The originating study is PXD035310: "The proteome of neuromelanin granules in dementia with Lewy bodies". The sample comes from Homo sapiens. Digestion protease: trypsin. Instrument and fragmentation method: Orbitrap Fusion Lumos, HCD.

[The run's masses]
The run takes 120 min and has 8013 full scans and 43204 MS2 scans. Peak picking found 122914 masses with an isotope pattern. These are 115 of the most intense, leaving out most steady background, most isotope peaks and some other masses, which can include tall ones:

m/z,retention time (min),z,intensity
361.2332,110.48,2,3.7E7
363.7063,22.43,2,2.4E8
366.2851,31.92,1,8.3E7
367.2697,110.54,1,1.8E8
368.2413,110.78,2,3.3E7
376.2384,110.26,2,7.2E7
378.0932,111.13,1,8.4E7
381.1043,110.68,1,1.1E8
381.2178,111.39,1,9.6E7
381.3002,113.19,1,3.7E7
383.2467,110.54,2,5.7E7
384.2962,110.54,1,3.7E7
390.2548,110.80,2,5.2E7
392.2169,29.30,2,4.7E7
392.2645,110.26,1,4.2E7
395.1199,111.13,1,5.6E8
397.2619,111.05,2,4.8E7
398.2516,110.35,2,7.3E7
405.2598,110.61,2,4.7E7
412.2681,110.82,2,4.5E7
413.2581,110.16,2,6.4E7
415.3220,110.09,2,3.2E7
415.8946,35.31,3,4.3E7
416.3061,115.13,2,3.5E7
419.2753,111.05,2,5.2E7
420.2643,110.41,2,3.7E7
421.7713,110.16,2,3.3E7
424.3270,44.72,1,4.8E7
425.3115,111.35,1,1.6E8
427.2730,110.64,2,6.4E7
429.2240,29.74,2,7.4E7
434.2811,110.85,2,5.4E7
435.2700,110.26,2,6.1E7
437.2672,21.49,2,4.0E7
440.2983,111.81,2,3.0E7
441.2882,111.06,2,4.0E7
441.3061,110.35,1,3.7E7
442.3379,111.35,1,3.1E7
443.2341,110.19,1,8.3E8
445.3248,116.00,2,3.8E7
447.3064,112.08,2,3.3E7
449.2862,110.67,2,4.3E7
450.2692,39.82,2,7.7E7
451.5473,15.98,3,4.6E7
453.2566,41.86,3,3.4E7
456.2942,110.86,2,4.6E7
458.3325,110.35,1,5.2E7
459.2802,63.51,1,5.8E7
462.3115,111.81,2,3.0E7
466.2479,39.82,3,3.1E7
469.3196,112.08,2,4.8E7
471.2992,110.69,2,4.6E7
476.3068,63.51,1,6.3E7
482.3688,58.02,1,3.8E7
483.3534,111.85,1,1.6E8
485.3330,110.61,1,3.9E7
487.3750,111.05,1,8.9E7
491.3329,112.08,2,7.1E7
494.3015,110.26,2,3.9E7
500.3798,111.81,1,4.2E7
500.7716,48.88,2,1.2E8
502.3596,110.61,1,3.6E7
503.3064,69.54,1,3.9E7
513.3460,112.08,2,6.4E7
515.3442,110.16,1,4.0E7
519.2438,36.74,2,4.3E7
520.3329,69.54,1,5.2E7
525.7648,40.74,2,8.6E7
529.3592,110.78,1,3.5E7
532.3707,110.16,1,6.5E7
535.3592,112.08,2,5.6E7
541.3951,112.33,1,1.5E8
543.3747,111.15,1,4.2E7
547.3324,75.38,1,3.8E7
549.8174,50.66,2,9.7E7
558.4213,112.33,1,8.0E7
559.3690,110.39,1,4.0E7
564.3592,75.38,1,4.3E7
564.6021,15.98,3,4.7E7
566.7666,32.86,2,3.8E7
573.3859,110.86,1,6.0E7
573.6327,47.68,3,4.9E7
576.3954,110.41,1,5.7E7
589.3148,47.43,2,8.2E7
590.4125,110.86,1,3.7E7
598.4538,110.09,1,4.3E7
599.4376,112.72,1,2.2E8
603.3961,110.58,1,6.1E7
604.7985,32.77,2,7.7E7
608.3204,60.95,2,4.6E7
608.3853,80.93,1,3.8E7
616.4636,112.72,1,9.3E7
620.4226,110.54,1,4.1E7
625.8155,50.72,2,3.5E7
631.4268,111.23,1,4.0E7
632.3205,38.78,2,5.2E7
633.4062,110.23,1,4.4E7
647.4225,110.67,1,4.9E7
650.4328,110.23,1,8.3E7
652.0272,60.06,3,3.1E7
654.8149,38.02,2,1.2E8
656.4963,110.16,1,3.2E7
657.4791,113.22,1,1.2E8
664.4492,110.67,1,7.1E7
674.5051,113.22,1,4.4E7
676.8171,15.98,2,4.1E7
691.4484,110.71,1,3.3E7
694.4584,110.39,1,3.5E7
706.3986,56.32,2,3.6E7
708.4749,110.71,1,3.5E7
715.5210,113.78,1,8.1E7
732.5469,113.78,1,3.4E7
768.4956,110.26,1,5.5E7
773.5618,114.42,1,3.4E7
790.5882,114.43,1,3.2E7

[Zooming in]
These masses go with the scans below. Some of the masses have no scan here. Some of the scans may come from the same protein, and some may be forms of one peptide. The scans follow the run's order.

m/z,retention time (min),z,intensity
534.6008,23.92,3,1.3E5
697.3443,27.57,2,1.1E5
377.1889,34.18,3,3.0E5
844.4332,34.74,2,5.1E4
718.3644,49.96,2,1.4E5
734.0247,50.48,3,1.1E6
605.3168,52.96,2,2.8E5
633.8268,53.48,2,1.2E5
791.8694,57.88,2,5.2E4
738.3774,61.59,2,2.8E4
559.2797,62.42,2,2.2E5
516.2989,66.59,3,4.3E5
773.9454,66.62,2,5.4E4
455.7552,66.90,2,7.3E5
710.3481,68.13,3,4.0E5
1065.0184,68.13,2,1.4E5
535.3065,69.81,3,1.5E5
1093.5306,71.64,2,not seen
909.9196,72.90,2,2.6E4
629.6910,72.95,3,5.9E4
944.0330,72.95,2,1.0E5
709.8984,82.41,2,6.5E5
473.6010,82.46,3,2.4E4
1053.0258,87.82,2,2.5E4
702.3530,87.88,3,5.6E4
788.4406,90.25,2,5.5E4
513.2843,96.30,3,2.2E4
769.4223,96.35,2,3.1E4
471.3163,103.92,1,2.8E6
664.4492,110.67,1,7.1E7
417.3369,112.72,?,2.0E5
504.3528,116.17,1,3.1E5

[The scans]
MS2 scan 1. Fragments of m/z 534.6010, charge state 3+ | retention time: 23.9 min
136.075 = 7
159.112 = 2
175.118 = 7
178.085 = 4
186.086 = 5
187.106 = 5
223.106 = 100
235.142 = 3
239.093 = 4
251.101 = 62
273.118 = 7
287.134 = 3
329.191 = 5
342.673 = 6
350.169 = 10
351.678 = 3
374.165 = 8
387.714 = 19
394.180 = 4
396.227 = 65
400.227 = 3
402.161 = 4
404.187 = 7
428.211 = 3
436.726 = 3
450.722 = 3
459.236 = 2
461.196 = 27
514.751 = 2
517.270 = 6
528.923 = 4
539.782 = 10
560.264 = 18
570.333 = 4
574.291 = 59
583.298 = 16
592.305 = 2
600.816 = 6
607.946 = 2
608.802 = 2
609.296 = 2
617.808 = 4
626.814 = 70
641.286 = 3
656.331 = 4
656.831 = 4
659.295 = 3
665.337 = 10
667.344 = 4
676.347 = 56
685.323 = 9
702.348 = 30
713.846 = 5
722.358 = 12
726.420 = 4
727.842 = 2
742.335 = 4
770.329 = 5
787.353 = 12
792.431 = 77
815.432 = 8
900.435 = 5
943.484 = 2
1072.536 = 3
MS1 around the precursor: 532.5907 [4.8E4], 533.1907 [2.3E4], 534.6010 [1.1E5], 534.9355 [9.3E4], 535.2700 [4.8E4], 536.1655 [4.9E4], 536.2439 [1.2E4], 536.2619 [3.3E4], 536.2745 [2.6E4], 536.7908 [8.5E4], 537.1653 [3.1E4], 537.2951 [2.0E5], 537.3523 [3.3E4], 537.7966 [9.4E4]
Peak identities: y1+ = 175.12, y3+ = 404.19, y4+ = 517.27, y5+ = 574.29, y6+ = 702.35, y6++ = 351.68, y7+ = 815.43, y8+ = 943.48, y9+ = 1072.54, y10++ = 600.82, y11++ = 665.34, y12++ = 722.36, b2+ = 273.12, b3+ = 402.16, b5+ = 659.30, b6+ = 787.35, b6++ = 394.18, b7+ = 900.44, b7++ = 450.72, b8++ = 514.75, b11++ = 656.83, y6-NH3+ = 685.32, y6-H2O++ = 342.67, y10-NH3++ = 592.31, y11-H2O++ = 656.33, y12-NH3++ = 713.85, b5-H2O+ = 641.29, b6-NH3+ = 770.33, a3+ = 374.17, prec-NH3+++ = 528.92
Peptide call: (cam)-TNEKEQLQGLNDR
Match probability: 80%
Other possibilities: another sequence or form 20%
Protein: Alpha-internexin (INA, Q16352), if the peptide is right

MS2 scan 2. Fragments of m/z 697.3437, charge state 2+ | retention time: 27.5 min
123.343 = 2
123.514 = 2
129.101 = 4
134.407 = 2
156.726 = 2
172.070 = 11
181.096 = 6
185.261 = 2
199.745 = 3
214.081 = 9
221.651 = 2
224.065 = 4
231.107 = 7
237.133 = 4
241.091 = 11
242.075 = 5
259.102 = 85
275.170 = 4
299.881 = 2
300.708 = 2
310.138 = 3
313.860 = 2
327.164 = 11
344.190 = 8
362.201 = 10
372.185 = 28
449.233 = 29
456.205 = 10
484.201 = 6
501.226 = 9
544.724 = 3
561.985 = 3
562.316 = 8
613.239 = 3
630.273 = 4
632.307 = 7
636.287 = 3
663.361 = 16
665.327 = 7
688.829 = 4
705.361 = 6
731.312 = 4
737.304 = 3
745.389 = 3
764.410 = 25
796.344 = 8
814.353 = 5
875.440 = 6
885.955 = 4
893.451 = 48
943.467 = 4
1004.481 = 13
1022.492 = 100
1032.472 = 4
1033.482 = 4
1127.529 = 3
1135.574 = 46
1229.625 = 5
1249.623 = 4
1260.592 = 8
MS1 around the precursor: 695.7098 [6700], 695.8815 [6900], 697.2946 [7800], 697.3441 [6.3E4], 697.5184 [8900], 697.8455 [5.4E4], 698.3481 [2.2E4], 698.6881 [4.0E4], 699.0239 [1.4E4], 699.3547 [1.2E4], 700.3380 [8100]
Peak identities: y2+ = 275.17, y3+ = 362.20, y4+ = 449.23, y5+ = 562.32, y6+ = 663.36, y7+ = 764.41, y8+ = 893.45, y9+ = 1022.49, y10+ = 1135.57, y11+ = 1249.62, b2+ = 259.10, b3+ = 372.19, b4+ = 501.23, b5+ = 630.27, b6+ = 731.31, b9+ = 1032.47, y1-H2O+ = 129.10, y8-H2O+ = 875.44, y9-H2O+ = 1004.48, b2-H2O+ = 241.09, b2-NH3+ = 242.08, b4-NH3+ = 484.20, b5-NH3+ = 613.24, b7-H2O+ = 814.35, a2+ = 231.11, a3+ = 344.19, prec-NH3++ = 688.83, b9+ M+1 = 1033.48
Peptide call: (cam)-SNIEETTISSQK
Match probability: 65%
Other possibilities: another sequence or form 35%
Protein: Alpha-internexin (INA, Q16352), if the peptide is right

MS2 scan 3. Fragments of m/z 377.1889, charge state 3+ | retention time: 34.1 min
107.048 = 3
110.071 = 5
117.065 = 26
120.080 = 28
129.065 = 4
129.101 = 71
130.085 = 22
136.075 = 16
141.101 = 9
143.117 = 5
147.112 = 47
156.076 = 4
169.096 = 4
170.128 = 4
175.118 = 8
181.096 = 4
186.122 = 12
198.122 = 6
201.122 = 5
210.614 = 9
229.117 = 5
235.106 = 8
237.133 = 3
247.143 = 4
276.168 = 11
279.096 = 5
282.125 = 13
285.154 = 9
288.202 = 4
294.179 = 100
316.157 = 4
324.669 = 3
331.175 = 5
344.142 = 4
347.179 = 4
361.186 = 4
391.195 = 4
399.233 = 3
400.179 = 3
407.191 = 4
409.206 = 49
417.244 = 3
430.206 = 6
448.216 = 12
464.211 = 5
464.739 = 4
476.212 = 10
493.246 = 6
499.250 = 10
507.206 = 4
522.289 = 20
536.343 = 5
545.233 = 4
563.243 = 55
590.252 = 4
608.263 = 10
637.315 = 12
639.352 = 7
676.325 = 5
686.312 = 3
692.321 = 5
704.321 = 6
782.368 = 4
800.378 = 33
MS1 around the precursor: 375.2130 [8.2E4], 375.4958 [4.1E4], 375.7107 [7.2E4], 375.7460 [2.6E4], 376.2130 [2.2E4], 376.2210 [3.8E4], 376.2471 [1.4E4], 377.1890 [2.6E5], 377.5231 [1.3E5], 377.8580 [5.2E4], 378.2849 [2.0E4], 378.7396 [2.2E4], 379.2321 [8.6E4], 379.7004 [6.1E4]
Peak identities: y1+ = 147.11, y2+ = 294.18, y3+ = 409.21, y4+ = 522.29, y5+ = 637.32, y6+ = 800.38, y7++ = 464.74, b5+ = 608.26, y1-H2O+ = 129.10, y1-NH3+ = 130.09, y2-H2O+ = 276.17, y3-H2O+ = 391.20, y6-H2O+ = 782.37, b4-NH3+ = 476.21, b5-H2O+ = 590.25, b6-NH3+ = 704.32, a1+ = 117.07, internal-GK = 186.12, internal-DL-CO = 201.12, internal-DL = 229.12, internal-YD = 279.10, internal-DLD = 344.14, internal-KYD = 407.19, internal-GKYD = 464.21, internal-YDLD = 507.21, immonium F = 120.08, immonium Y = 136.08
Peptide call: (cam)-SGKYDLDFK
Match probability: 70%
Other possibilities: another sequence or form 30%
Protein: Alpha-enolase (ENO1, P06733), if the peptide is right

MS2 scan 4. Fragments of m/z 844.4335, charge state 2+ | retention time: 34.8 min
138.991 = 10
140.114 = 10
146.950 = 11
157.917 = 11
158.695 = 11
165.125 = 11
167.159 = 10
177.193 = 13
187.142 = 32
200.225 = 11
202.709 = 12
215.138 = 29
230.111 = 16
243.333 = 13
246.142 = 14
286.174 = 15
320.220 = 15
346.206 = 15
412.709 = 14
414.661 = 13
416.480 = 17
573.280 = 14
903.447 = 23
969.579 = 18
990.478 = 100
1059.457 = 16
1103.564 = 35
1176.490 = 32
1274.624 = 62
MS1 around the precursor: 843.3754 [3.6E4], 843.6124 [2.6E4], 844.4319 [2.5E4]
Peak identities: y8+ = 903.45, y9+ = 990.48, y10+ = 1103.56, y12+ = 1274.62, b2+ = 215.14, b3+ = 286.17, a2+ = 187.14
Peptide call: TIAQGNLSNTD(cam)VQAAK
Match probability: 15%
Other possibilities: TIAQGNLSNTDVQAAK(cam) 10%; another sequence or form 75%
Protein: Cytochrome b-c1 complex subunit 2, mitochondrial (UQCRC2, P22695), if the peptide is right

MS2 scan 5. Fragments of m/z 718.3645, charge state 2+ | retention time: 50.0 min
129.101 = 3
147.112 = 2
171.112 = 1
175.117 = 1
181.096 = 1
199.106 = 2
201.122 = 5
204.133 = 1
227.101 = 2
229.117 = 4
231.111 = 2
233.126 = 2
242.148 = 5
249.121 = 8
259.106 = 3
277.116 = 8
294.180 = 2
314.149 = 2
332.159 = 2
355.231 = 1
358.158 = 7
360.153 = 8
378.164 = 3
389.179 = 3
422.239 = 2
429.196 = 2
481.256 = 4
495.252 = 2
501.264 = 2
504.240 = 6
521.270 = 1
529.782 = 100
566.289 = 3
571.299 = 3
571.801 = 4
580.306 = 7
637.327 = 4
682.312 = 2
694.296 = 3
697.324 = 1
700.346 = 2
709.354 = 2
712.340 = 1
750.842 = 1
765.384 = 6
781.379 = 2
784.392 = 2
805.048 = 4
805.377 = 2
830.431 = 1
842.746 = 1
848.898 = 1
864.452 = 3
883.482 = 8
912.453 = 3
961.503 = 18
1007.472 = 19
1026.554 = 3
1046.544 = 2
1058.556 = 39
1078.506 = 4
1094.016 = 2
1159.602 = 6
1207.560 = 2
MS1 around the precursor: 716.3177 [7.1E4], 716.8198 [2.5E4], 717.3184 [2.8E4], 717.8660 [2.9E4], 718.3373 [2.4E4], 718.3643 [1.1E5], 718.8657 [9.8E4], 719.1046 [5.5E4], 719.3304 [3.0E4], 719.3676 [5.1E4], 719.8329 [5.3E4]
Peak identities: y1+ = 175.12, y4+ = 580.31, y5+ = 709.35, y9+ = 1159.60, b2+ = 277.12, y9-H2O++ = 571.30, y9-NH3++ = 571.80, b2-H2O+ = 259.11, a2+ = 249.12
Peptide call: EFLSHLEEYLR
Match probability: 90%
Protein: Activity-regulated cytoskeleton-associated protein (ARC, Q7LC44)

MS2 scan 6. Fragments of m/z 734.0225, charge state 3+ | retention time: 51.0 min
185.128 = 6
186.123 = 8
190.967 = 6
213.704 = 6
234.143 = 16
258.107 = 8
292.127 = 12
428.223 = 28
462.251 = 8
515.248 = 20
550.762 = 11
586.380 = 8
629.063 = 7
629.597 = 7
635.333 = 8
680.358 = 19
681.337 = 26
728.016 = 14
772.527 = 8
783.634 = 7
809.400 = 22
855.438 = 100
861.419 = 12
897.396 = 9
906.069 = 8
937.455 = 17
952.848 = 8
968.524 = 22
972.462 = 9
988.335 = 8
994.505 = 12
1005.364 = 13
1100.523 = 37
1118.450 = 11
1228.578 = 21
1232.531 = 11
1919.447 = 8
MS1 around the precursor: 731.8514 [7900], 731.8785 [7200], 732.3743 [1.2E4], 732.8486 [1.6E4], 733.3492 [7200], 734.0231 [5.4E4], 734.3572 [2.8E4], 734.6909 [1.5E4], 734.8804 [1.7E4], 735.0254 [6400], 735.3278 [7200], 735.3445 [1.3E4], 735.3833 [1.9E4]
Peak identities: y2+ = 234.14, y4+ = 462.25, y6+ = 680.36, y7+ = 809.40, y8+ = 937.46, y11+ = 1228.58, b1+ = 186.12, b8+ = 972.46, b9++ = 515.25, b10+ = 1100.52, b10++ = 550.76, prec-H2O+++ = 728.02, internal-GAY = 292.13
Peptide call: (cam)-KQTIDNSQGAYQEAFDISK
Match probability: 35%
Other possibilities: another sequence or form 65%
Protein: 14-3-3 protein theta (YWHAQ, P27348), if the peptide is right

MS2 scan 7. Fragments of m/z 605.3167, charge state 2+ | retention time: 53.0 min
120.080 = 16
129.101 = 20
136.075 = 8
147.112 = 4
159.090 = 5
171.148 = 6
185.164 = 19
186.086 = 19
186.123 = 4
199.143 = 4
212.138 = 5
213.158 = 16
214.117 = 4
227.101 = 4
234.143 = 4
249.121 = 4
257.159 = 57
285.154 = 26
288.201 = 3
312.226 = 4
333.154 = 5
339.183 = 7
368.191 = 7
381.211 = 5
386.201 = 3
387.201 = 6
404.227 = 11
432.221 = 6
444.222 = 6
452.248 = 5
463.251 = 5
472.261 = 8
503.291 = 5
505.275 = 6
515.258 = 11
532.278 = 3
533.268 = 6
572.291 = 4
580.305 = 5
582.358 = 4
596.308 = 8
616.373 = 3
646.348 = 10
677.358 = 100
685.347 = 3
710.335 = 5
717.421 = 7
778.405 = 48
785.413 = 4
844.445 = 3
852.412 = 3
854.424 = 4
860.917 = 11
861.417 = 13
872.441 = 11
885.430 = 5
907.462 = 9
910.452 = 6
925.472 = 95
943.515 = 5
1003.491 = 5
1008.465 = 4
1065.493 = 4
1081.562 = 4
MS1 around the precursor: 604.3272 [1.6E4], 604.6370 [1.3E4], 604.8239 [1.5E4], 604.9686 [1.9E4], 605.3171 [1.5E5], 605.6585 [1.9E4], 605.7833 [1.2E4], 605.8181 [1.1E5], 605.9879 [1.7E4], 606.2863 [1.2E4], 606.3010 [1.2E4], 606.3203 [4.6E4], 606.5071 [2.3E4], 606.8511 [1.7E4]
Peak identities: y1+ = 147.11, y2+ = 234.14, y3+ = 381.21, y4+ = 452.25, y6+ = 580.31, y7+ = 677.36, y7++ = 339.18, y8+ = 778.41, y9+ = 925.47, y11+ = 1081.56, b3+ = 186.09, b4+ = 285.15, b5+ = 432.22, b6+ = 533.27, y1-H2O+ = 129.10, y5-H2O+ = 505.28, y9-H2O+ = 907.46, y11-H2O++ = 532.28, b6-H2O+ = 515.26, a4+ = 257.16, a5+ = 404.23, prec-H2O++ = 596.31, internal-GGV = 214.12, internal-FT = 249.12, internal-PGAAF = 444.22, immonium F = 120.08
Peptide call: AGGVFTPGAAFSK
Match probability: 99%
Protein: Saccharopine dehydrogenase-like oxidoreductase (SCCPDH, Q8NBX0)

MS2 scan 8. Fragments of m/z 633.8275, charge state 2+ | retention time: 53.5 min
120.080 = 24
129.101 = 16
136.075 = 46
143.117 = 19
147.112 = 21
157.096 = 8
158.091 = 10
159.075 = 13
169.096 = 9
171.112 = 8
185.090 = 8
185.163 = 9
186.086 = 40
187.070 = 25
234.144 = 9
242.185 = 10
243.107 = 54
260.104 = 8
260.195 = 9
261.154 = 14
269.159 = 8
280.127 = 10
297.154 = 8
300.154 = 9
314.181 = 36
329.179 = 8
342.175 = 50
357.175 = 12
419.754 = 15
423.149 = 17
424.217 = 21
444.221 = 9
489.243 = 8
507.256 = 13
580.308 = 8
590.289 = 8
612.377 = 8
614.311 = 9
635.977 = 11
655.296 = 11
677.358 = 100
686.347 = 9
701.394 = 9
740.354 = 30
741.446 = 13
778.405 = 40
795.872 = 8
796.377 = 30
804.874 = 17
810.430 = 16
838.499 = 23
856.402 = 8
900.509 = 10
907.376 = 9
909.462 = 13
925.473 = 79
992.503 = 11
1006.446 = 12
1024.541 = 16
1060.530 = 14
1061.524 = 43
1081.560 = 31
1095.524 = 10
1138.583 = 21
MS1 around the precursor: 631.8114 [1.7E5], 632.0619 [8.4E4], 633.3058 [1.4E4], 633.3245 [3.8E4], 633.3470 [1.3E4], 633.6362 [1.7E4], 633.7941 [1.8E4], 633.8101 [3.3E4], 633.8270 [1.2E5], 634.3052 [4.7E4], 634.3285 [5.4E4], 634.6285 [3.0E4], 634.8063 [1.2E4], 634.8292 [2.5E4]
Relative to scan 7, the neutral mass is about 57.02 Da heavier. Recurring here: that scan's y1+, y2+, y6+, y7+, y8+, y9+ and y11+. Moved by the same mass: scan 7's b3+ to 243.11, b4+ to 342.18, b5+ to 489.24, b6+ to 590.29.
Peak identities: y1+ = 147.11, y2+ = 234.14, y6+ = 580.31, y7+ = 677.36, y8+ = 778.41, y9+ = 925.47, y10+ = 1024.54, y11+ = 1081.56, y12+ = 1138.58, b2+ = 186.09, b3+ = 243.11, b4+ = 342.18, b5+ = 489.24, b6+ = 590.29, y1-H2O+ = 129.10, a2+ = 158.09, a4+ = 314.18, internal-GV = 157.10, internal-PGAA = 297.15, internal-PGAAF = 444.22, immonium F = 120.08
Peptide call: (cam)-AGGVFTPGAAFSK
Match probability: 90%
Protein: Saccharopine dehydrogenase-like oxidoreductase (SCCPDH, Q8NBX0)

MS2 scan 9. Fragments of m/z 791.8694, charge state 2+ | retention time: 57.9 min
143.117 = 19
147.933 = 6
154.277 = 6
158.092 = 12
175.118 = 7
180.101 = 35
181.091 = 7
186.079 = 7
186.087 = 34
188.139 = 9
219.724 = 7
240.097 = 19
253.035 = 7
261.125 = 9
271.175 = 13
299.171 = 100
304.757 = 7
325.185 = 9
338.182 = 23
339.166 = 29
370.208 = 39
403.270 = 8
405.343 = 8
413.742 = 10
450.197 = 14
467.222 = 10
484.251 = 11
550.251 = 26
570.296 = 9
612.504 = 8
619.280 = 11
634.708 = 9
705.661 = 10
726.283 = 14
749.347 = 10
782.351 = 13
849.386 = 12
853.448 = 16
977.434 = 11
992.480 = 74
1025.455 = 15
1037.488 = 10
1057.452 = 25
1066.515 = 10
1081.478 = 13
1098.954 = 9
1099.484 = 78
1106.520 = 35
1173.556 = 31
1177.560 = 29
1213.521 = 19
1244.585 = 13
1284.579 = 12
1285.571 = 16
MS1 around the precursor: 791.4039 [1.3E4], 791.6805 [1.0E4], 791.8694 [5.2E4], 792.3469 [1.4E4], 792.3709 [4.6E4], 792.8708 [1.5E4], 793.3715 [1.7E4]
Peak identities: y1+ = 175.12, y2+ = 338.18, y5+ = 726.28, y8+ = 1099.48, y8++ = 550.25, y9+ = 1213.52, y10+ = 1284.58, b2+ = 186.09, b3+ = 299.17, b4+ = 370.21, b5+ = 484.25, y8-H2O+ = 1081.48, b5-NH3+ = 467.22, a2+ = 158.09, a3+ = 271.18, internal-NPL = 325.19, y10+ M+1 = 1285.57
Peptide call: NALANPLYC(cam)P(ox)DYR
Match probability: 70%
Other possibilities: another sequence or form 30%
Protein: Cytochrome b-c1 complex subunit 2, mitochondrial (UQCRC2, P22695), if the peptide is right

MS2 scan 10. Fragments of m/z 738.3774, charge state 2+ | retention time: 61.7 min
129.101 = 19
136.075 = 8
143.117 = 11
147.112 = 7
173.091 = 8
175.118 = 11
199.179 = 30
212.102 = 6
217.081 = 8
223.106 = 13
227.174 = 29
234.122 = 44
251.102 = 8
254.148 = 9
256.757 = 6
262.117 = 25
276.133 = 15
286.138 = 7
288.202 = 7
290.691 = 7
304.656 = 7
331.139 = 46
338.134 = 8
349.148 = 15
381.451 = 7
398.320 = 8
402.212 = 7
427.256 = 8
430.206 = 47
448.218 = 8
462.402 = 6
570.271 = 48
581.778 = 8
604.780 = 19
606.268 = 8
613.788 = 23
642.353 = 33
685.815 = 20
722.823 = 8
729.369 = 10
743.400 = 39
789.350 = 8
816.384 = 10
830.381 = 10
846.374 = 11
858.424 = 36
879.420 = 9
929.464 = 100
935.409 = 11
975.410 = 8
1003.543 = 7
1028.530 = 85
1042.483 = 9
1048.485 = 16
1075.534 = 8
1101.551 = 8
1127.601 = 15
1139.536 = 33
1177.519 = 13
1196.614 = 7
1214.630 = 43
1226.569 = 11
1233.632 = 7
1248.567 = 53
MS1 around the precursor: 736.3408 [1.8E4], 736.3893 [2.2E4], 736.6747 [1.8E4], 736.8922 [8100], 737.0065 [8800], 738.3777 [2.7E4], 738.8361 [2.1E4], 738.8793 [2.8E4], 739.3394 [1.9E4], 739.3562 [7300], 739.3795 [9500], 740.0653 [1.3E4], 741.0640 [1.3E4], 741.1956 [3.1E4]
Peak identities: y1+ = 175.12, y5+ = 642.35, y6+ = 743.40, y7+ = 858.42, y8+ = 929.46, y9+ = 1028.53, y10+ = 1127.60, y11+ = 1214.63, b2+ = 262.12, b3+ = 349.15, b4+ = 448.22, y11-H2O+ = 1196.61, b3-H2O+ = 331.14, b4-H2O+ = 430.21, b8-H2O+ = 816.38, b10-H2O+ = 1042.48, a2+ = 234.12, prec-H2O++ = 729.37, internal-DT = 217.08, internal-VAD = 286.14
Peptide call: (cam)-GFSVVADTPELQR
Match probability: 55%
Other possibilities: another sequence or form 45%
Protein: LIM and SH3 domain protein 1 (LASP1, Q14847), if the peptide is right

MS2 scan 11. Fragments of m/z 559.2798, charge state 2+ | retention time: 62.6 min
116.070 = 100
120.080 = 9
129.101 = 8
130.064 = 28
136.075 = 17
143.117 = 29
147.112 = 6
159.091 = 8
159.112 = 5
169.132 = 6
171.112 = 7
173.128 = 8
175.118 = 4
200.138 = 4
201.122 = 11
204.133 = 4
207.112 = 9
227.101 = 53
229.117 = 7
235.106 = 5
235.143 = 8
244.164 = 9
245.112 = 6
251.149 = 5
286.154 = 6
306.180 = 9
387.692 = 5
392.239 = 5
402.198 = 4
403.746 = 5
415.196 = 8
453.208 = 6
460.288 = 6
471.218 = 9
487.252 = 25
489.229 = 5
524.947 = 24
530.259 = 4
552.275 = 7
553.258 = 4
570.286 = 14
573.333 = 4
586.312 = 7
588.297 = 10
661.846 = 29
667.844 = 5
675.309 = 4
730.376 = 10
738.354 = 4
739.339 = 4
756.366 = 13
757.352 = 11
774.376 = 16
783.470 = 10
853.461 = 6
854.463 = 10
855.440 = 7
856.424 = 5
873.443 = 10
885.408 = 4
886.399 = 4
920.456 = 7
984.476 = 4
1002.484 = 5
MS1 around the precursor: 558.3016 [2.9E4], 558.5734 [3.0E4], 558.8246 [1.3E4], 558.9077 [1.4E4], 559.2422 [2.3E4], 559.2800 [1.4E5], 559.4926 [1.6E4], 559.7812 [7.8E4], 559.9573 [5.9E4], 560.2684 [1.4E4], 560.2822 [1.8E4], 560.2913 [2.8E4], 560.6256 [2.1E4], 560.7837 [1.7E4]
Peak identities: y1+ = 116.07, y2+ = 245.11, y4+ = 530.26, b2+ = 201.12, b4+ = 402.20, b5+ = 489.23, b6+ = 588.30, b7+ = 774.38, b8+ = 873.44, b9+ = 1002.48, y2-H2O+ = 227.10, b5-H2O+ = 471.22, b6-H2O+ = 570.29, b7-H2O+ = 756.37, b7-NH3+ = 757.35, b8-H2O+ = 855.44, b8-NH3+ = 856.42, b9-H2O+ = 984.48, a2+ = 173.13, internal-VE = 229.12, internal-VW = 286.15, internal-WVE = 415.20, immonium W = 159.09
Peptide call: VTNSSVWVEP
Match probability: 99%
Protein: F-box only protein 2 (FBXO2, Q9UK22)

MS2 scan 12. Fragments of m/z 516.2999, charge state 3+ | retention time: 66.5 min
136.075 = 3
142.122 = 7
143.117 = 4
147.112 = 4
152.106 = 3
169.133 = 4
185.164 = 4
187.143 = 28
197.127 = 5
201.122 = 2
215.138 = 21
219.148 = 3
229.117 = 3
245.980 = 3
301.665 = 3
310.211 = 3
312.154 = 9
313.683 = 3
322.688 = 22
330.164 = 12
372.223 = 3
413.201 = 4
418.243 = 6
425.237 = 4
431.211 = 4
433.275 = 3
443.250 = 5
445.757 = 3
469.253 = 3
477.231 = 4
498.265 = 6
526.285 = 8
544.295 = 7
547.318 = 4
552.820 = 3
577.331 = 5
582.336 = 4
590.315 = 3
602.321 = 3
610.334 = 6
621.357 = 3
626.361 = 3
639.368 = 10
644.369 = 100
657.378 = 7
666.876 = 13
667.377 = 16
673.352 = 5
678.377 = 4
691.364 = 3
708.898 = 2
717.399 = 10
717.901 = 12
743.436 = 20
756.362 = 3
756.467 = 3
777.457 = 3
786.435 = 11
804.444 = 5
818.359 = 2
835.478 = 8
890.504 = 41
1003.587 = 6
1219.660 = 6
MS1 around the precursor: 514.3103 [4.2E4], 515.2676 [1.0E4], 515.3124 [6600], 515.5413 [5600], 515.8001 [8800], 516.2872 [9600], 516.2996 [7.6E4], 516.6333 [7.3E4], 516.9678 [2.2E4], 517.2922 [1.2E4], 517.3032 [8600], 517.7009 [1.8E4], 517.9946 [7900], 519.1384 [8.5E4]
Peak identities: y1+ = 147.11, y4+ = 433.28, y5+ = 547.32, y6+ = 644.37, y6++ = 322.69, y7+ = 743.44, y7++ = 372.22, y8+ = 890.50, y8++ = 445.76, y9+ = 1003.59, y10++ = 552.82, y11+ = 1219.66, y11++ = 610.33, y12++ = 666.88, y13++ = 717.40, b2+ = 215.14, b4+ = 443.25, b5+ = 544.30, b6+ = 657.38, b7+ = 804.44, y6-H2O+ = 626.36, y6-H2O++ = 313.68, b2-H2O+ = 197.13, b3-H2O+ = 310.21, b4-H2O+ = 425.24, b5-H2O+ = 526.29, b6-H2O+ = 639.37, b7-H2O+ = 786.44, a2+ = 187.14, internal-LD-CO = 201.12, internal-LD = 229.12, internal-TLD-H2O = 312.15, internal-TLD = 330.16, internal-TLDT = 431.21, internal-DTIF = 477.23, internal-PNTGK = 498.27, y12++ M+1 = 667.38, y13++ M+1 = 717.90
Peptide call: LTLDTIFVPNTGKK
Match probability: 99%
Protein: Non-selective voltage-gated ion channel VDAC3 (VDAC3, Q9Y277)

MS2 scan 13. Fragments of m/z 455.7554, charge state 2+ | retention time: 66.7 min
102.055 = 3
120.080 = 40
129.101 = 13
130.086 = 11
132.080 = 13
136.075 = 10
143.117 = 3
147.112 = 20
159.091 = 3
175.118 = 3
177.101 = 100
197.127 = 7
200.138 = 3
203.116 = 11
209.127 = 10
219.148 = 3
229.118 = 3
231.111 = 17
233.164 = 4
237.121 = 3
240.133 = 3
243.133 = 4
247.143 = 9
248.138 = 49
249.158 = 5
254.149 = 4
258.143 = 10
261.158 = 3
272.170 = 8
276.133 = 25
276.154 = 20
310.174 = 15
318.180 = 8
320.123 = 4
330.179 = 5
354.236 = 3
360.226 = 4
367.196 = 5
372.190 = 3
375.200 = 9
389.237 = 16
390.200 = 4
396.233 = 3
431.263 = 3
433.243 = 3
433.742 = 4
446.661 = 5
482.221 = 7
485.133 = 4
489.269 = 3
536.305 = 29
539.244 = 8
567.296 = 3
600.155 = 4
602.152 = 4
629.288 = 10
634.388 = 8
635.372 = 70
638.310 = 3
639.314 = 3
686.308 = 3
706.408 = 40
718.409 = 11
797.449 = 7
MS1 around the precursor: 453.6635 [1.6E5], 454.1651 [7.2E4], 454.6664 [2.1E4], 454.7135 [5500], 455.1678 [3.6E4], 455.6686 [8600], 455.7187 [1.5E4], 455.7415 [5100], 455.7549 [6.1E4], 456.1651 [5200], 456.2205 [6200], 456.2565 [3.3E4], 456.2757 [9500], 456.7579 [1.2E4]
Peak identities: y1+ = 147.11, y2+ = 276.15, y3+ = 389.24, y4+ = 536.31, y5+ = 635.37, y6+ = 706.41, b2+ = 276.13, b3+ = 375.20, y1-H2O+ = 129.10, y1-NH3+ = 130.09, y2-H2O+ = 258.14, a1+ = 177.10, a2+ = 248.14, internal-VF-CO = 219.15, internal-FI-CO = 233.16, internal-IE = 243.13, internal-VF = 247.14, internal-FI = 261.16, internal-AVF = 318.18, internal-VFI = 360.23, internal-FIE-H2O = 372.19, internal-FIE = 390.20, internal-AVFI = 431.26, internal-VFIE = 489.27, immonium E = 102.06, immonium F = 120.08
Peptide call: (cam)-FAVFIEK
Match probability: 85%
Other possibilities: another sequence or form 15%
Protein: Alpha-internexin (INA, Q16352)

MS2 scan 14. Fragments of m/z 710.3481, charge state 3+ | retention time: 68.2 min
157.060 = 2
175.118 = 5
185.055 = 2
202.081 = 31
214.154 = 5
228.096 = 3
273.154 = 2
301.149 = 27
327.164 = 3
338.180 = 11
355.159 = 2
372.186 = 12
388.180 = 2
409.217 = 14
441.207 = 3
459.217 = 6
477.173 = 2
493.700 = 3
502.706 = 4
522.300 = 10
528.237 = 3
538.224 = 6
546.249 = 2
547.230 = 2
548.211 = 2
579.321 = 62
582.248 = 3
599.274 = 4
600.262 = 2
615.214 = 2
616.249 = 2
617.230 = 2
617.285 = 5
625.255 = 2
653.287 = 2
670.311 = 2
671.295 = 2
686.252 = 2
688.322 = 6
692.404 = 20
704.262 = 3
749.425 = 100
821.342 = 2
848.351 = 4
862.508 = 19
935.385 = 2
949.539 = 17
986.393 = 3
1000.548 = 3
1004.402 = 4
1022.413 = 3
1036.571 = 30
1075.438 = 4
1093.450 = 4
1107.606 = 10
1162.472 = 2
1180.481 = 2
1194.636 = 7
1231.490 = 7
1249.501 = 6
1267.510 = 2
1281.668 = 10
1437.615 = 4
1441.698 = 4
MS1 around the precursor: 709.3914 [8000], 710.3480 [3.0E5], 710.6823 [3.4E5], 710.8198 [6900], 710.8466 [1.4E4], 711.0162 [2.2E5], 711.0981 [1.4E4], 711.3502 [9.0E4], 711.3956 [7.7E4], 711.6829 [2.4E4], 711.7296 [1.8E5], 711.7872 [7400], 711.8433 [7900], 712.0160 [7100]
Peak identities: y1+ = 175.12, y2+ = 338.18, y3+ = 409.22, y4+ = 522.30, y5+ = 579.32, y6+ = 692.40, y7+ = 749.43, y8+ = 862.51, y9+ = 949.54, y10+ = 1036.57, y11+ = 1107.61, y12+ = 1194.64, y13+ = 1281.67, y14+ = 1441.70, b2+ = 202.08, b3+ = 301.15, b4+ = 372.19, b5+ = 459.22, b6+ = 546.25, b7+ = 617.29, b8+ = 688.32, b9+ = 848.35, b10+ = 935.39, b11+ = 1022.41, b12+ = 1093.45, b13+ = 1180.48, b14+ = 1267.51, b16+ = 1437.62, b2-NH3+ = 185.06, b4-NH3+ = 355.16, b5-H2O+ = 441.21, b6-H2O+ = 528.24, b7-H2O+ = 599.27, b7-NH3+ = 600.26, b8-H2O+ = 670.31, b8-NH3+ = 671.30, b11-H2O+ = 1004.40, b12-H2O+ = 1075.44, b13-H2O+ = 1162.47, b14-H2O+ = 1249.50, a3+ = 273.15
Peptide call: SNVASSAAC(cam)SSASSLGLGLAYR
Match probability: 99%
Protein: Alpha-internexin (INA, Q16352)

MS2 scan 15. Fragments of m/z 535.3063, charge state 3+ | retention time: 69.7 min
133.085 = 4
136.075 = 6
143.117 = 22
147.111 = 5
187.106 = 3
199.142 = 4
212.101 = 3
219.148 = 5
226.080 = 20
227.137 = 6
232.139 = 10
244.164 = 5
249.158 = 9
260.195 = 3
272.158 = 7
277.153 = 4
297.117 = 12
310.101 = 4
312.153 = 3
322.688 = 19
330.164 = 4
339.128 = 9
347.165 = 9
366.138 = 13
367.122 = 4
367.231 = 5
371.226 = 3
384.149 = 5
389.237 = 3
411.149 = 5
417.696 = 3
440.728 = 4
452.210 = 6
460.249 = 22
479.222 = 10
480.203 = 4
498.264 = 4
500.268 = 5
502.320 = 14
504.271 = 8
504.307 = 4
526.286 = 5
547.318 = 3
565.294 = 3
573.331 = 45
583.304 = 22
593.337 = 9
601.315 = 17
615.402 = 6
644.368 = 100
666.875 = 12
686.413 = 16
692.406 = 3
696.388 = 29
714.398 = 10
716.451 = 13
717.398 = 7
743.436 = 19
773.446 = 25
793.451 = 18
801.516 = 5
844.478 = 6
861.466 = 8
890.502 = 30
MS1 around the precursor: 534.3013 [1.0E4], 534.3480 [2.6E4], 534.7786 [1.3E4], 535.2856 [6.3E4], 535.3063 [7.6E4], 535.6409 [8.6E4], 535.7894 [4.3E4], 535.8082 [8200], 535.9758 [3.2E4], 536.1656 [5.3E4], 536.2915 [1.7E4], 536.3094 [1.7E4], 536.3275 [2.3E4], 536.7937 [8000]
Compared with scan 12, this peptide measures about 57.02 Da heavier. The peaks in common include that scan's y1+, y5+, y6+, y6++, y7+, y8+, y12++ and y13++. Shifted by that mass: scan 12's b2+ to 272.16, b4+ to 500.27, b5+ to 601.32, b6+ to 714.40, b7+ to 861.47.
Peak identities: y1+ = 147.11, y5+ = 547.32, y6+ = 644.37, y6++ = 322.69, y7+ = 743.44, y8+ = 890.50, y12++ = 666.88, y13++ = 717.40, b2+ = 272.16, b4+ = 500.27, b5+ = 601.32, b6+ = 714.40, b7+ = 861.47, b3-H2O+ = 367.23, b5-H2O+ = 583.30, b6-H2O+ = 696.39, a1+ = 143.12, a2+ = 244.16, internal-PN = 212.10, internal-TLD-H2O = 312.15, internal-TLD = 330.16, internal-PNTGK = 498.26
Peptide call: (cam)-LTLDTIFVPNTGKK
Match probability: 90%
Protein: Non-selective voltage-gated ion channel VDAC3 (VDAC3, Q9Y277)

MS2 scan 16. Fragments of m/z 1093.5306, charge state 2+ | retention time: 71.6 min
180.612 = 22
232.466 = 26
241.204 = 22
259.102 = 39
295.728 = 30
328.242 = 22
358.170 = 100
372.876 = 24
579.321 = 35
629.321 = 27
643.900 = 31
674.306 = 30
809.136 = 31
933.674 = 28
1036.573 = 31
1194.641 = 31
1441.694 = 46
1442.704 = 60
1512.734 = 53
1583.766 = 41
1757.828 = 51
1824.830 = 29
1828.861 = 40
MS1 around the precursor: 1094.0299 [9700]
Peak identities: y5+ = 579.32, y10+ = 1036.57, y12+ = 1194.64, y14+ = 1441.69, y15+ = 1512.73, y16+ = 1583.77, y18+ = 1757.83, y19+ = 1828.86, b2+ = 259.10, b3+ = 358.17, b7+ = 674.31, y14+ M+1 = 1442.70
Peptide call: (cam)-SNVASSAAC(cam)SSASSLGLGLAYR
Match probability: 30%
Other possibilities: another sequence or form 70%
Protein: Alpha-internexin (INA, Q16352), if the peptide is right

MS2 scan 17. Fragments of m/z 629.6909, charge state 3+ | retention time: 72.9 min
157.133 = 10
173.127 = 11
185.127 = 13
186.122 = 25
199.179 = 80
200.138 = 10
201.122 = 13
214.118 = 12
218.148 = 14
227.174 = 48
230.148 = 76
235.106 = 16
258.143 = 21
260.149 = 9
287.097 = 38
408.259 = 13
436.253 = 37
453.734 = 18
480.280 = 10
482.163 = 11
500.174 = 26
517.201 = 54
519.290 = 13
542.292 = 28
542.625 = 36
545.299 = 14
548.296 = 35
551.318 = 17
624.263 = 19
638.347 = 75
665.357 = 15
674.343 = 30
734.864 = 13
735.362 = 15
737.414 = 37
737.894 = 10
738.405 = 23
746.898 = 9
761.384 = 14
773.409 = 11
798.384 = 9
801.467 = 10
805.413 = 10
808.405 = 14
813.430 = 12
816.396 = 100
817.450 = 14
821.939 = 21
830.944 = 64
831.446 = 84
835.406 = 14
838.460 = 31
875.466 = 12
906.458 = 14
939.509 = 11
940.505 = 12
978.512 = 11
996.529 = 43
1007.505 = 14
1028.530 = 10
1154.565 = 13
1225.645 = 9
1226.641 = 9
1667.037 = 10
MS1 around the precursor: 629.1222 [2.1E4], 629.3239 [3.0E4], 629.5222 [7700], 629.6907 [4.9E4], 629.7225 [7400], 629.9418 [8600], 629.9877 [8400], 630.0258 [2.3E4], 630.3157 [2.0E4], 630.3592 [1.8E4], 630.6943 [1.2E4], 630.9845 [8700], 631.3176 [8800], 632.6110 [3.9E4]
Peak identities: y2+ = 218.15, y4+ = 480.28, y5+ = 551.32, y6+ = 638.35, y7+ = 737.41, y8+ = 838.46, y9+ = 939.51, y10+ = 996.53, y12+ = 1225.65, y15++ = 746.90, y17++ = 830.94, b2+ = 227.17, y2-H2O+ = 200.14, y2-NH3+ = 201.12, y10-H2O+ = 978.51, y15-H2O++ = 737.89, y16-H2O++ = 773.41, y17-H2O++ = 821.94, a2+ = 199.18, internal-VSA = 258.14, internal-PAGPI = 436.25, y17++ M+1 = 831.45, y9+ M+1 = 940.51, y12+ M+1 = 1226.64
Peptide call: LIPAGPITQGTTVSAYVAK
Match probability: 99%
Protein: cAMP and cAMP-inhibited cGMP 3',5'-cyclic phosphodiesterase 10A (PDE10A, Q9Y233)

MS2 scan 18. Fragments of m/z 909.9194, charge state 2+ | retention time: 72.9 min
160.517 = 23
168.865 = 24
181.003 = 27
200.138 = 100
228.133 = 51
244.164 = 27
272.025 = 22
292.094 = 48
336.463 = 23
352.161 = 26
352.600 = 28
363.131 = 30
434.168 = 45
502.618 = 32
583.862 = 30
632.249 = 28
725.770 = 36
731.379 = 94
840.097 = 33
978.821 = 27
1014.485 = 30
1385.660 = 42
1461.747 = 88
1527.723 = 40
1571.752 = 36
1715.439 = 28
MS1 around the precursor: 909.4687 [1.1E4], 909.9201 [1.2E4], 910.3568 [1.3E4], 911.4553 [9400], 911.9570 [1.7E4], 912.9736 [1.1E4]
Peak identities: y9+ = 1014.49, y13+ = 1385.66, y15+ = 1527.72, b2+ = 292.09, b3+ = 363.13, b4+ = 434.17
Peptide call: (cam)-SM(ox)AASGNLGHTPFVDEL
Match probability: 40%
Other possibilities: another sequence or form 60%
Protein: Cytochrome b-c1 complex subunit 2, mitochondrial (UQCRC2, P22695), if the peptide is right

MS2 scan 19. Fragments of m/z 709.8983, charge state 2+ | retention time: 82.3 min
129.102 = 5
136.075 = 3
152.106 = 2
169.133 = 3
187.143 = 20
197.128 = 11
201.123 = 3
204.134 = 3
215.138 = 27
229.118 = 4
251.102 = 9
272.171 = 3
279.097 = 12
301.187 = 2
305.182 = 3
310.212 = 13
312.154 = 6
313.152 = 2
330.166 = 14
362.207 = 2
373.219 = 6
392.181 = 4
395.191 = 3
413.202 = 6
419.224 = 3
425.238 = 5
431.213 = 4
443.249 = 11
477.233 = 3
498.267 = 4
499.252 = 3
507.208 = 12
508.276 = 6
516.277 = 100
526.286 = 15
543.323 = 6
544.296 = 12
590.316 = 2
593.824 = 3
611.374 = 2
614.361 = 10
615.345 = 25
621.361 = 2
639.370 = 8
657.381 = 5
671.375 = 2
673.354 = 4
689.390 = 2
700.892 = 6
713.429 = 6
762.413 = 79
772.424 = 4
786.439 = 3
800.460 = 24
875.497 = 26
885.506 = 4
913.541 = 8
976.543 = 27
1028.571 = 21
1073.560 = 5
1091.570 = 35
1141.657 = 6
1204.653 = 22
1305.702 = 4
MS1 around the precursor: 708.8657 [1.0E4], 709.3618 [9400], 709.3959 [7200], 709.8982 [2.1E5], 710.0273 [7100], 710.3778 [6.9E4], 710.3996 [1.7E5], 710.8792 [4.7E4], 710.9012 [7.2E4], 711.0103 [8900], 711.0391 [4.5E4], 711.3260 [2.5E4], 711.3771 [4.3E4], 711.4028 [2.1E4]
Compared with scan 12, the neutral mass is about 128.10 Da lighter. The peaks in common include that scan's b2+, b4+, b5+ and b6+. Shifted by that mass: that scan's y4+ to 305.18 (y3+ here), y5+ to 419.22 (y4+ here), y6+ to 516.28 (y5+ here), y7+ to 615.35 (y6+ here), y8+ to 762.41 (y7+ here).
Peak identities: y2+ = 204.13, y3+ = 305.18, y4+ = 419.22, y5+ = 516.28, y6+ = 615.35, y7+ = 762.41, y8+ = 875.50, y9+ = 976.54, y10+ = 1091.57, y11+ = 1204.65, y12+ = 1305.70, b2+ = 215.14, b4+ = 443.25, b5+ = 544.30, b6+ = 657.38, y1-H2O+ = 129.10, y5-H2O+ = 498.27, y5-NH3+ = 499.25, y10-H2O+ = 1073.56, y11-H2O++ = 593.82, b2-H2O+ = 197.13, b3-H2O+ = 310.21, b4-H2O+ = 425.24, b5-H2O+ = 526.29, b6-H2O+ = 639.37, b7-H2O+ = 786.44, b8-H2O+ = 885.51, a2+ = 187.14, prec-H2O++ = 700.89, internal-LD-CO = 201.12, internal-LD = 229.12, internal-TLD-H2O = 312.15, internal-PNT = 313.15, internal-TLD = 330.17, internal-TIF = 362.21, internal-TLDT = 431.21, internal-DTIF = 477.23
Peptide call: LTLDTIFVPNTGK
Match probability: 99%
Protein: Non-selective voltage-gated ion channel VDAC3 (VDAC3, Q9Y277)
Probable co-eluting peptide: DYIDISVAVATPR, charge 2, m/z 710.38; its peaks: y2+ = 272.17, b2+ = 279.10, y3+ = 373.22, b3+ = 392.18, b4+ = 507.21, y5+ = 543.32, y6+ = 614.36, y7+ = 713.43, y8+ = 800.46, y9+ = 913.54, y10+ = 1028.57, y11+ = 1141.66

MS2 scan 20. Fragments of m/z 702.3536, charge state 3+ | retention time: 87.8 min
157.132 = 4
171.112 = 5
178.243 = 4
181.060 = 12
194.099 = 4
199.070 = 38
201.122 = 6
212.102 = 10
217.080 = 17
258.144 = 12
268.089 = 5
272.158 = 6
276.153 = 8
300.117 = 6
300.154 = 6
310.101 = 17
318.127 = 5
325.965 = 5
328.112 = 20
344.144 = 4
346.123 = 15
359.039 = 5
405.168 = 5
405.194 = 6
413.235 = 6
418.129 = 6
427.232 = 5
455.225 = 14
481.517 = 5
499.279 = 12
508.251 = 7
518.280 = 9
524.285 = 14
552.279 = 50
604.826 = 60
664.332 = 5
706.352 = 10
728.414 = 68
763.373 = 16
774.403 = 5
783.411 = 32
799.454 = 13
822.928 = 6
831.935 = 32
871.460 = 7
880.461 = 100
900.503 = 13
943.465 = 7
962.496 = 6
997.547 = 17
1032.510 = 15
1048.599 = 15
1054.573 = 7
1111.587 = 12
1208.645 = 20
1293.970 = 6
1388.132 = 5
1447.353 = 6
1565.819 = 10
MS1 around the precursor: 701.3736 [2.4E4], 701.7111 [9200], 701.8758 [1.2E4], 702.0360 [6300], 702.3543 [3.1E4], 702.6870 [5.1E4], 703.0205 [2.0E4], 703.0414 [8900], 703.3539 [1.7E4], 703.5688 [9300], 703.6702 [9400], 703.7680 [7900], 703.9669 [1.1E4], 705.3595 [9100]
Peak identities: y2+ = 276.15, y3+ = 405.19, y4+ = 518.28, y6+ = 728.41, y7+ = 799.45, y8+ = 900.50, y9+ = 997.55, y9++ = 499.28, y10+ = 1054.57, y11+ = 1111.59, y12+ = 1208.65, y12++ = 604.83, y15+ = 1565.82, y15++ = 783.41, y16++ = 831.94, y17++ = 880.46, b2+ = 217.08, b3+ = 346.12, y2-H2O+ = 258.14, y3-H2O++ = 194.10, y15-H2O++ = 774.40, y16-H2O++ = 822.93, y17-H2O++ = 871.46, b2-H2O+ = 199.07, b3-H2O+ = 328.11, a3+ = 318.13, internal-PGG = 212.10, internal-PPPY = 455.23, internal-PPPPY = 552.28
Peptide call: (ac)-SSEPPPPYPGGPTAPLLEEK
Match probability: 99%
Protein: Cell death-inducing p53-target protein 1 (CDIP1, Q9H305)

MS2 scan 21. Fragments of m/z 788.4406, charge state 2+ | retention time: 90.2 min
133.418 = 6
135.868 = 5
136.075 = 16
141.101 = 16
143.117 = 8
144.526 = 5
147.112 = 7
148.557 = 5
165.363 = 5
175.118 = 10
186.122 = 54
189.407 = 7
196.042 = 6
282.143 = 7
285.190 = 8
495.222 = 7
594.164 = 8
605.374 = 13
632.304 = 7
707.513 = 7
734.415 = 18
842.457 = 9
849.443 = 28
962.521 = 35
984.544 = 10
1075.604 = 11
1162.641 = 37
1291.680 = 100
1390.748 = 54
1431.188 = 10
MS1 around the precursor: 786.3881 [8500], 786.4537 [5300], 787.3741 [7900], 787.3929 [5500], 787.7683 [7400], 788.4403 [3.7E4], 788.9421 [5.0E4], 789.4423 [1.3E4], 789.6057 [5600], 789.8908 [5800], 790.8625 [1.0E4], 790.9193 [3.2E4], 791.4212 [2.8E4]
Peak identities: y1+ = 175.12, y5+ = 605.37, y6+ = 734.42, y7+ = 849.44, y8+ = 962.52, y9+ = 1075.60, y10+ = 1162.64, y11+ = 1291.68, y12+ = 1390.75, b1+ = 186.12, b2+ = 285.19, b7+ = 842.46
Peptide call: (cam)-KVESLLDELAFVR
Match probability: 80%
Other possibilities: K(cam)VESLLDELAFVR 5%
Protein: Alpha-internexin (INA, Q16352)

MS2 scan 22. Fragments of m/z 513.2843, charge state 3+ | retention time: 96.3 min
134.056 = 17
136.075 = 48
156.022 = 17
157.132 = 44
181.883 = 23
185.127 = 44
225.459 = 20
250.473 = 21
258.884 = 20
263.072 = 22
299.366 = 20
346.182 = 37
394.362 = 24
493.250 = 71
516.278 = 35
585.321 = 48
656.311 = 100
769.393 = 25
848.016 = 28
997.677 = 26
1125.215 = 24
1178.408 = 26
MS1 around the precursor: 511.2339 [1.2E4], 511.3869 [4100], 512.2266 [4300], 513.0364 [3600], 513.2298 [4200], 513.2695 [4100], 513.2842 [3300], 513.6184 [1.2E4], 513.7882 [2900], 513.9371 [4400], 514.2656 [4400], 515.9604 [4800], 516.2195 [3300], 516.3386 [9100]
Peak identities: y3+ = 346.18, y4+ = 493.25, y5+ = 656.31, y6+ = 769.39, b2+ = 185.13, b6+ = 585.32, a2+ = 157.13, immonium Y = 136.08
Peptide call: AIIATDLALYFGNR
Match probability: 90%
Protein: cAMP and cAMP-inhibited cGMP 3',5'-cyclic phosphodiesterase 10A (PDE10A, Q9Y233)

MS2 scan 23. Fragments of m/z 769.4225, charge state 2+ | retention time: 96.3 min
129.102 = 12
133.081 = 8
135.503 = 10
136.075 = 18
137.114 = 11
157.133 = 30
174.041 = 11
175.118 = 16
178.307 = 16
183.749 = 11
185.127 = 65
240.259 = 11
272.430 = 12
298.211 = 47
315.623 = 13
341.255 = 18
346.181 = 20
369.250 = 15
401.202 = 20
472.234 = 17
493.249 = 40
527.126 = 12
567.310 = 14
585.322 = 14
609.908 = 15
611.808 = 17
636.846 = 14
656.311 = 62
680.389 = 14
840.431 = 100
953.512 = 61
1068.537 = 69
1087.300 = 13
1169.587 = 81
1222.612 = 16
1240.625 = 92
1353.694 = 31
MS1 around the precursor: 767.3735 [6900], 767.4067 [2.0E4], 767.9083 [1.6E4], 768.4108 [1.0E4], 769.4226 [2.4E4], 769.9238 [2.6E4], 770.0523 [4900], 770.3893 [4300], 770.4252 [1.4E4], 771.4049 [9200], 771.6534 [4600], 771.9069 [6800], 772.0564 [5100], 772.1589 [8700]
The same neutral mass as scan 22, at another charge and at about the same time. Recurring here: scan 22's b2+, b6+, y3+, y4+ and y5+.
Peak identities: y1+ = 175.12, y3+ = 346.18, y4+ = 493.25, y5+ = 656.31, y7+ = 840.43, y8+ = 953.51, y9+ = 1068.54, y10+ = 1169.59, y11+ = 1240.63, b2+ = 185.13, b3+ = 298.21, b4+ = 369.25, b6+ = 585.32, y11-H2O+ = 1222.61, y11-H2O++ = 611.81, b6-H2O+ = 567.31, b7-H2O+ = 680.39, a2+ = 157.13, a4+ = 341.26, internal-IATD = 401.20, immonium Y = 136.08
Peptide call: AIIATDLALYFGNR
Match probability: 99%
Protein: cAMP and cAMP-inhibited cGMP 3',5'-cyclic phosphodiesterase 10A (PDE10A, Q9Y233)

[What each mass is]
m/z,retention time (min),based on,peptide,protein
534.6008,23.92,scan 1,(cam)-TNEKEQLQGLNDR (uncertain),"INA, if the peptide is right"
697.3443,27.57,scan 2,(cam)-SNIEETTISSQK (uncertain),"INA, if the peptide is right"
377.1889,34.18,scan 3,(cam)-SGKYDLDFK (uncertain),"ENO1, if the peptide is right"
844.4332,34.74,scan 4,TIAQGNLSNTD(cam)VQAAK (only a guess),"UQCRC2, if the peptide is right"
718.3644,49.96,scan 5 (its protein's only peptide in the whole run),EFLSHLEEYLR,ARC (rests on one peptide)
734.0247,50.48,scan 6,(cam)-KQTIDNSQGAYQEAFDISK (only a guess),"YWHAQ, if the peptide is right"
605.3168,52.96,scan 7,AGGVFTPGAAFSK,SCCPDH
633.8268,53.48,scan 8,(cam)-AGGVFTPGAAFSK,SCCPDH
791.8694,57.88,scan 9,NALANPLYC(cam)P(ox)DYR (uncertain),"UQCRC2, if the peptide is right"
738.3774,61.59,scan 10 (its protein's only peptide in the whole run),(cam)-GFSVVADTPELQR (uncertain),"LASP1, if the peptide is right (rests on one peptide)"
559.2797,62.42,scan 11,VTNSSVWVEP,FBXO2
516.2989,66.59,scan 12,LTLDTIFVPNTGKK,VDAC3
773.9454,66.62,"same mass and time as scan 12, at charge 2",LTLDTIFVPNTGKK,VDAC3
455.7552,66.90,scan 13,(cam)-FAVFIEK,INA
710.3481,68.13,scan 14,SNVASSAAC(cam)SSASSLGLGLAYR,INA
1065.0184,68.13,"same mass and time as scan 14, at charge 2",SNVASSAAC(cam)SSASSLGLGLAYR,INA
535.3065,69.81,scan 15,(cam)-LTLDTIFVPNTGKK,VDAC3
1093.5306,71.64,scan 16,(cam)-SNVASSAAC(cam)SSASSLGLGLAYR (only a guess),"INA, if the peptide is right"
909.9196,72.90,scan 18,(cam)-SM(ox)AASGNLGHTPFVDEL (only a guess),"UQCRC2, if the peptide is right"
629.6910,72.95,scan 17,LIPAGPITQGTTVSAYVAK,PDE10A
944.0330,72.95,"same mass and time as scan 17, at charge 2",LIPAGPITQGTTVSAYVAK,PDE10A
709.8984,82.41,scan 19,LTLDTIFVPNTGK,VDAC3
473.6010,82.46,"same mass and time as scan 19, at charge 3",LTLDTIFVPNTGK,VDAC3
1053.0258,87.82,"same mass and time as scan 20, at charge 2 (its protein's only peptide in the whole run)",(ac)-SSEPPPPYPGGPTAPLLEEK,CDIP1 (rests on one peptide)
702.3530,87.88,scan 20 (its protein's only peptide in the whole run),(ac)-SSEPPPPYPGGPTAPLLEEK,CDIP1 (rests on one peptide)
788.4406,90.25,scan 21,(cam)-KVESLLDELAFVR (site uncertain),INA
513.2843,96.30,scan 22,AIIATDLALYFGNR,PDE10A
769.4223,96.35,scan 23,AIIATDLALYFGNR,PDE10A
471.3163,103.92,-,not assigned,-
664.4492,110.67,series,"probably an ethoxylated polymer, one of a series with steps of C2H4O",-
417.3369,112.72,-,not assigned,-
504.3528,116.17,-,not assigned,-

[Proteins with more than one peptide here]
- Scans 12, 15 and 19: 2 peptides of Non-selective voltage-gated ion channel VDAC3 (VDAC3, Q9Y277). These scans cover residues 97-110 of its 283 residues.
- Scans 13, 14 and 21: 3 peptides of Alpha-internexin (INA, Q16352). These scans cover residues 46-67, 105-111 and 216-228 of its 499 residues. Scans 1, 2 and 16 may belong here too.
- Scans 17, 22 and 23: 2 peptides of cAMP and cAMP-inhibited cGMP 3',5'-cyclic phosphodiesterase 10A (PDE10A, Q9Y233). These scans cover residues 415-433 and 895-908 of its 1055 residues.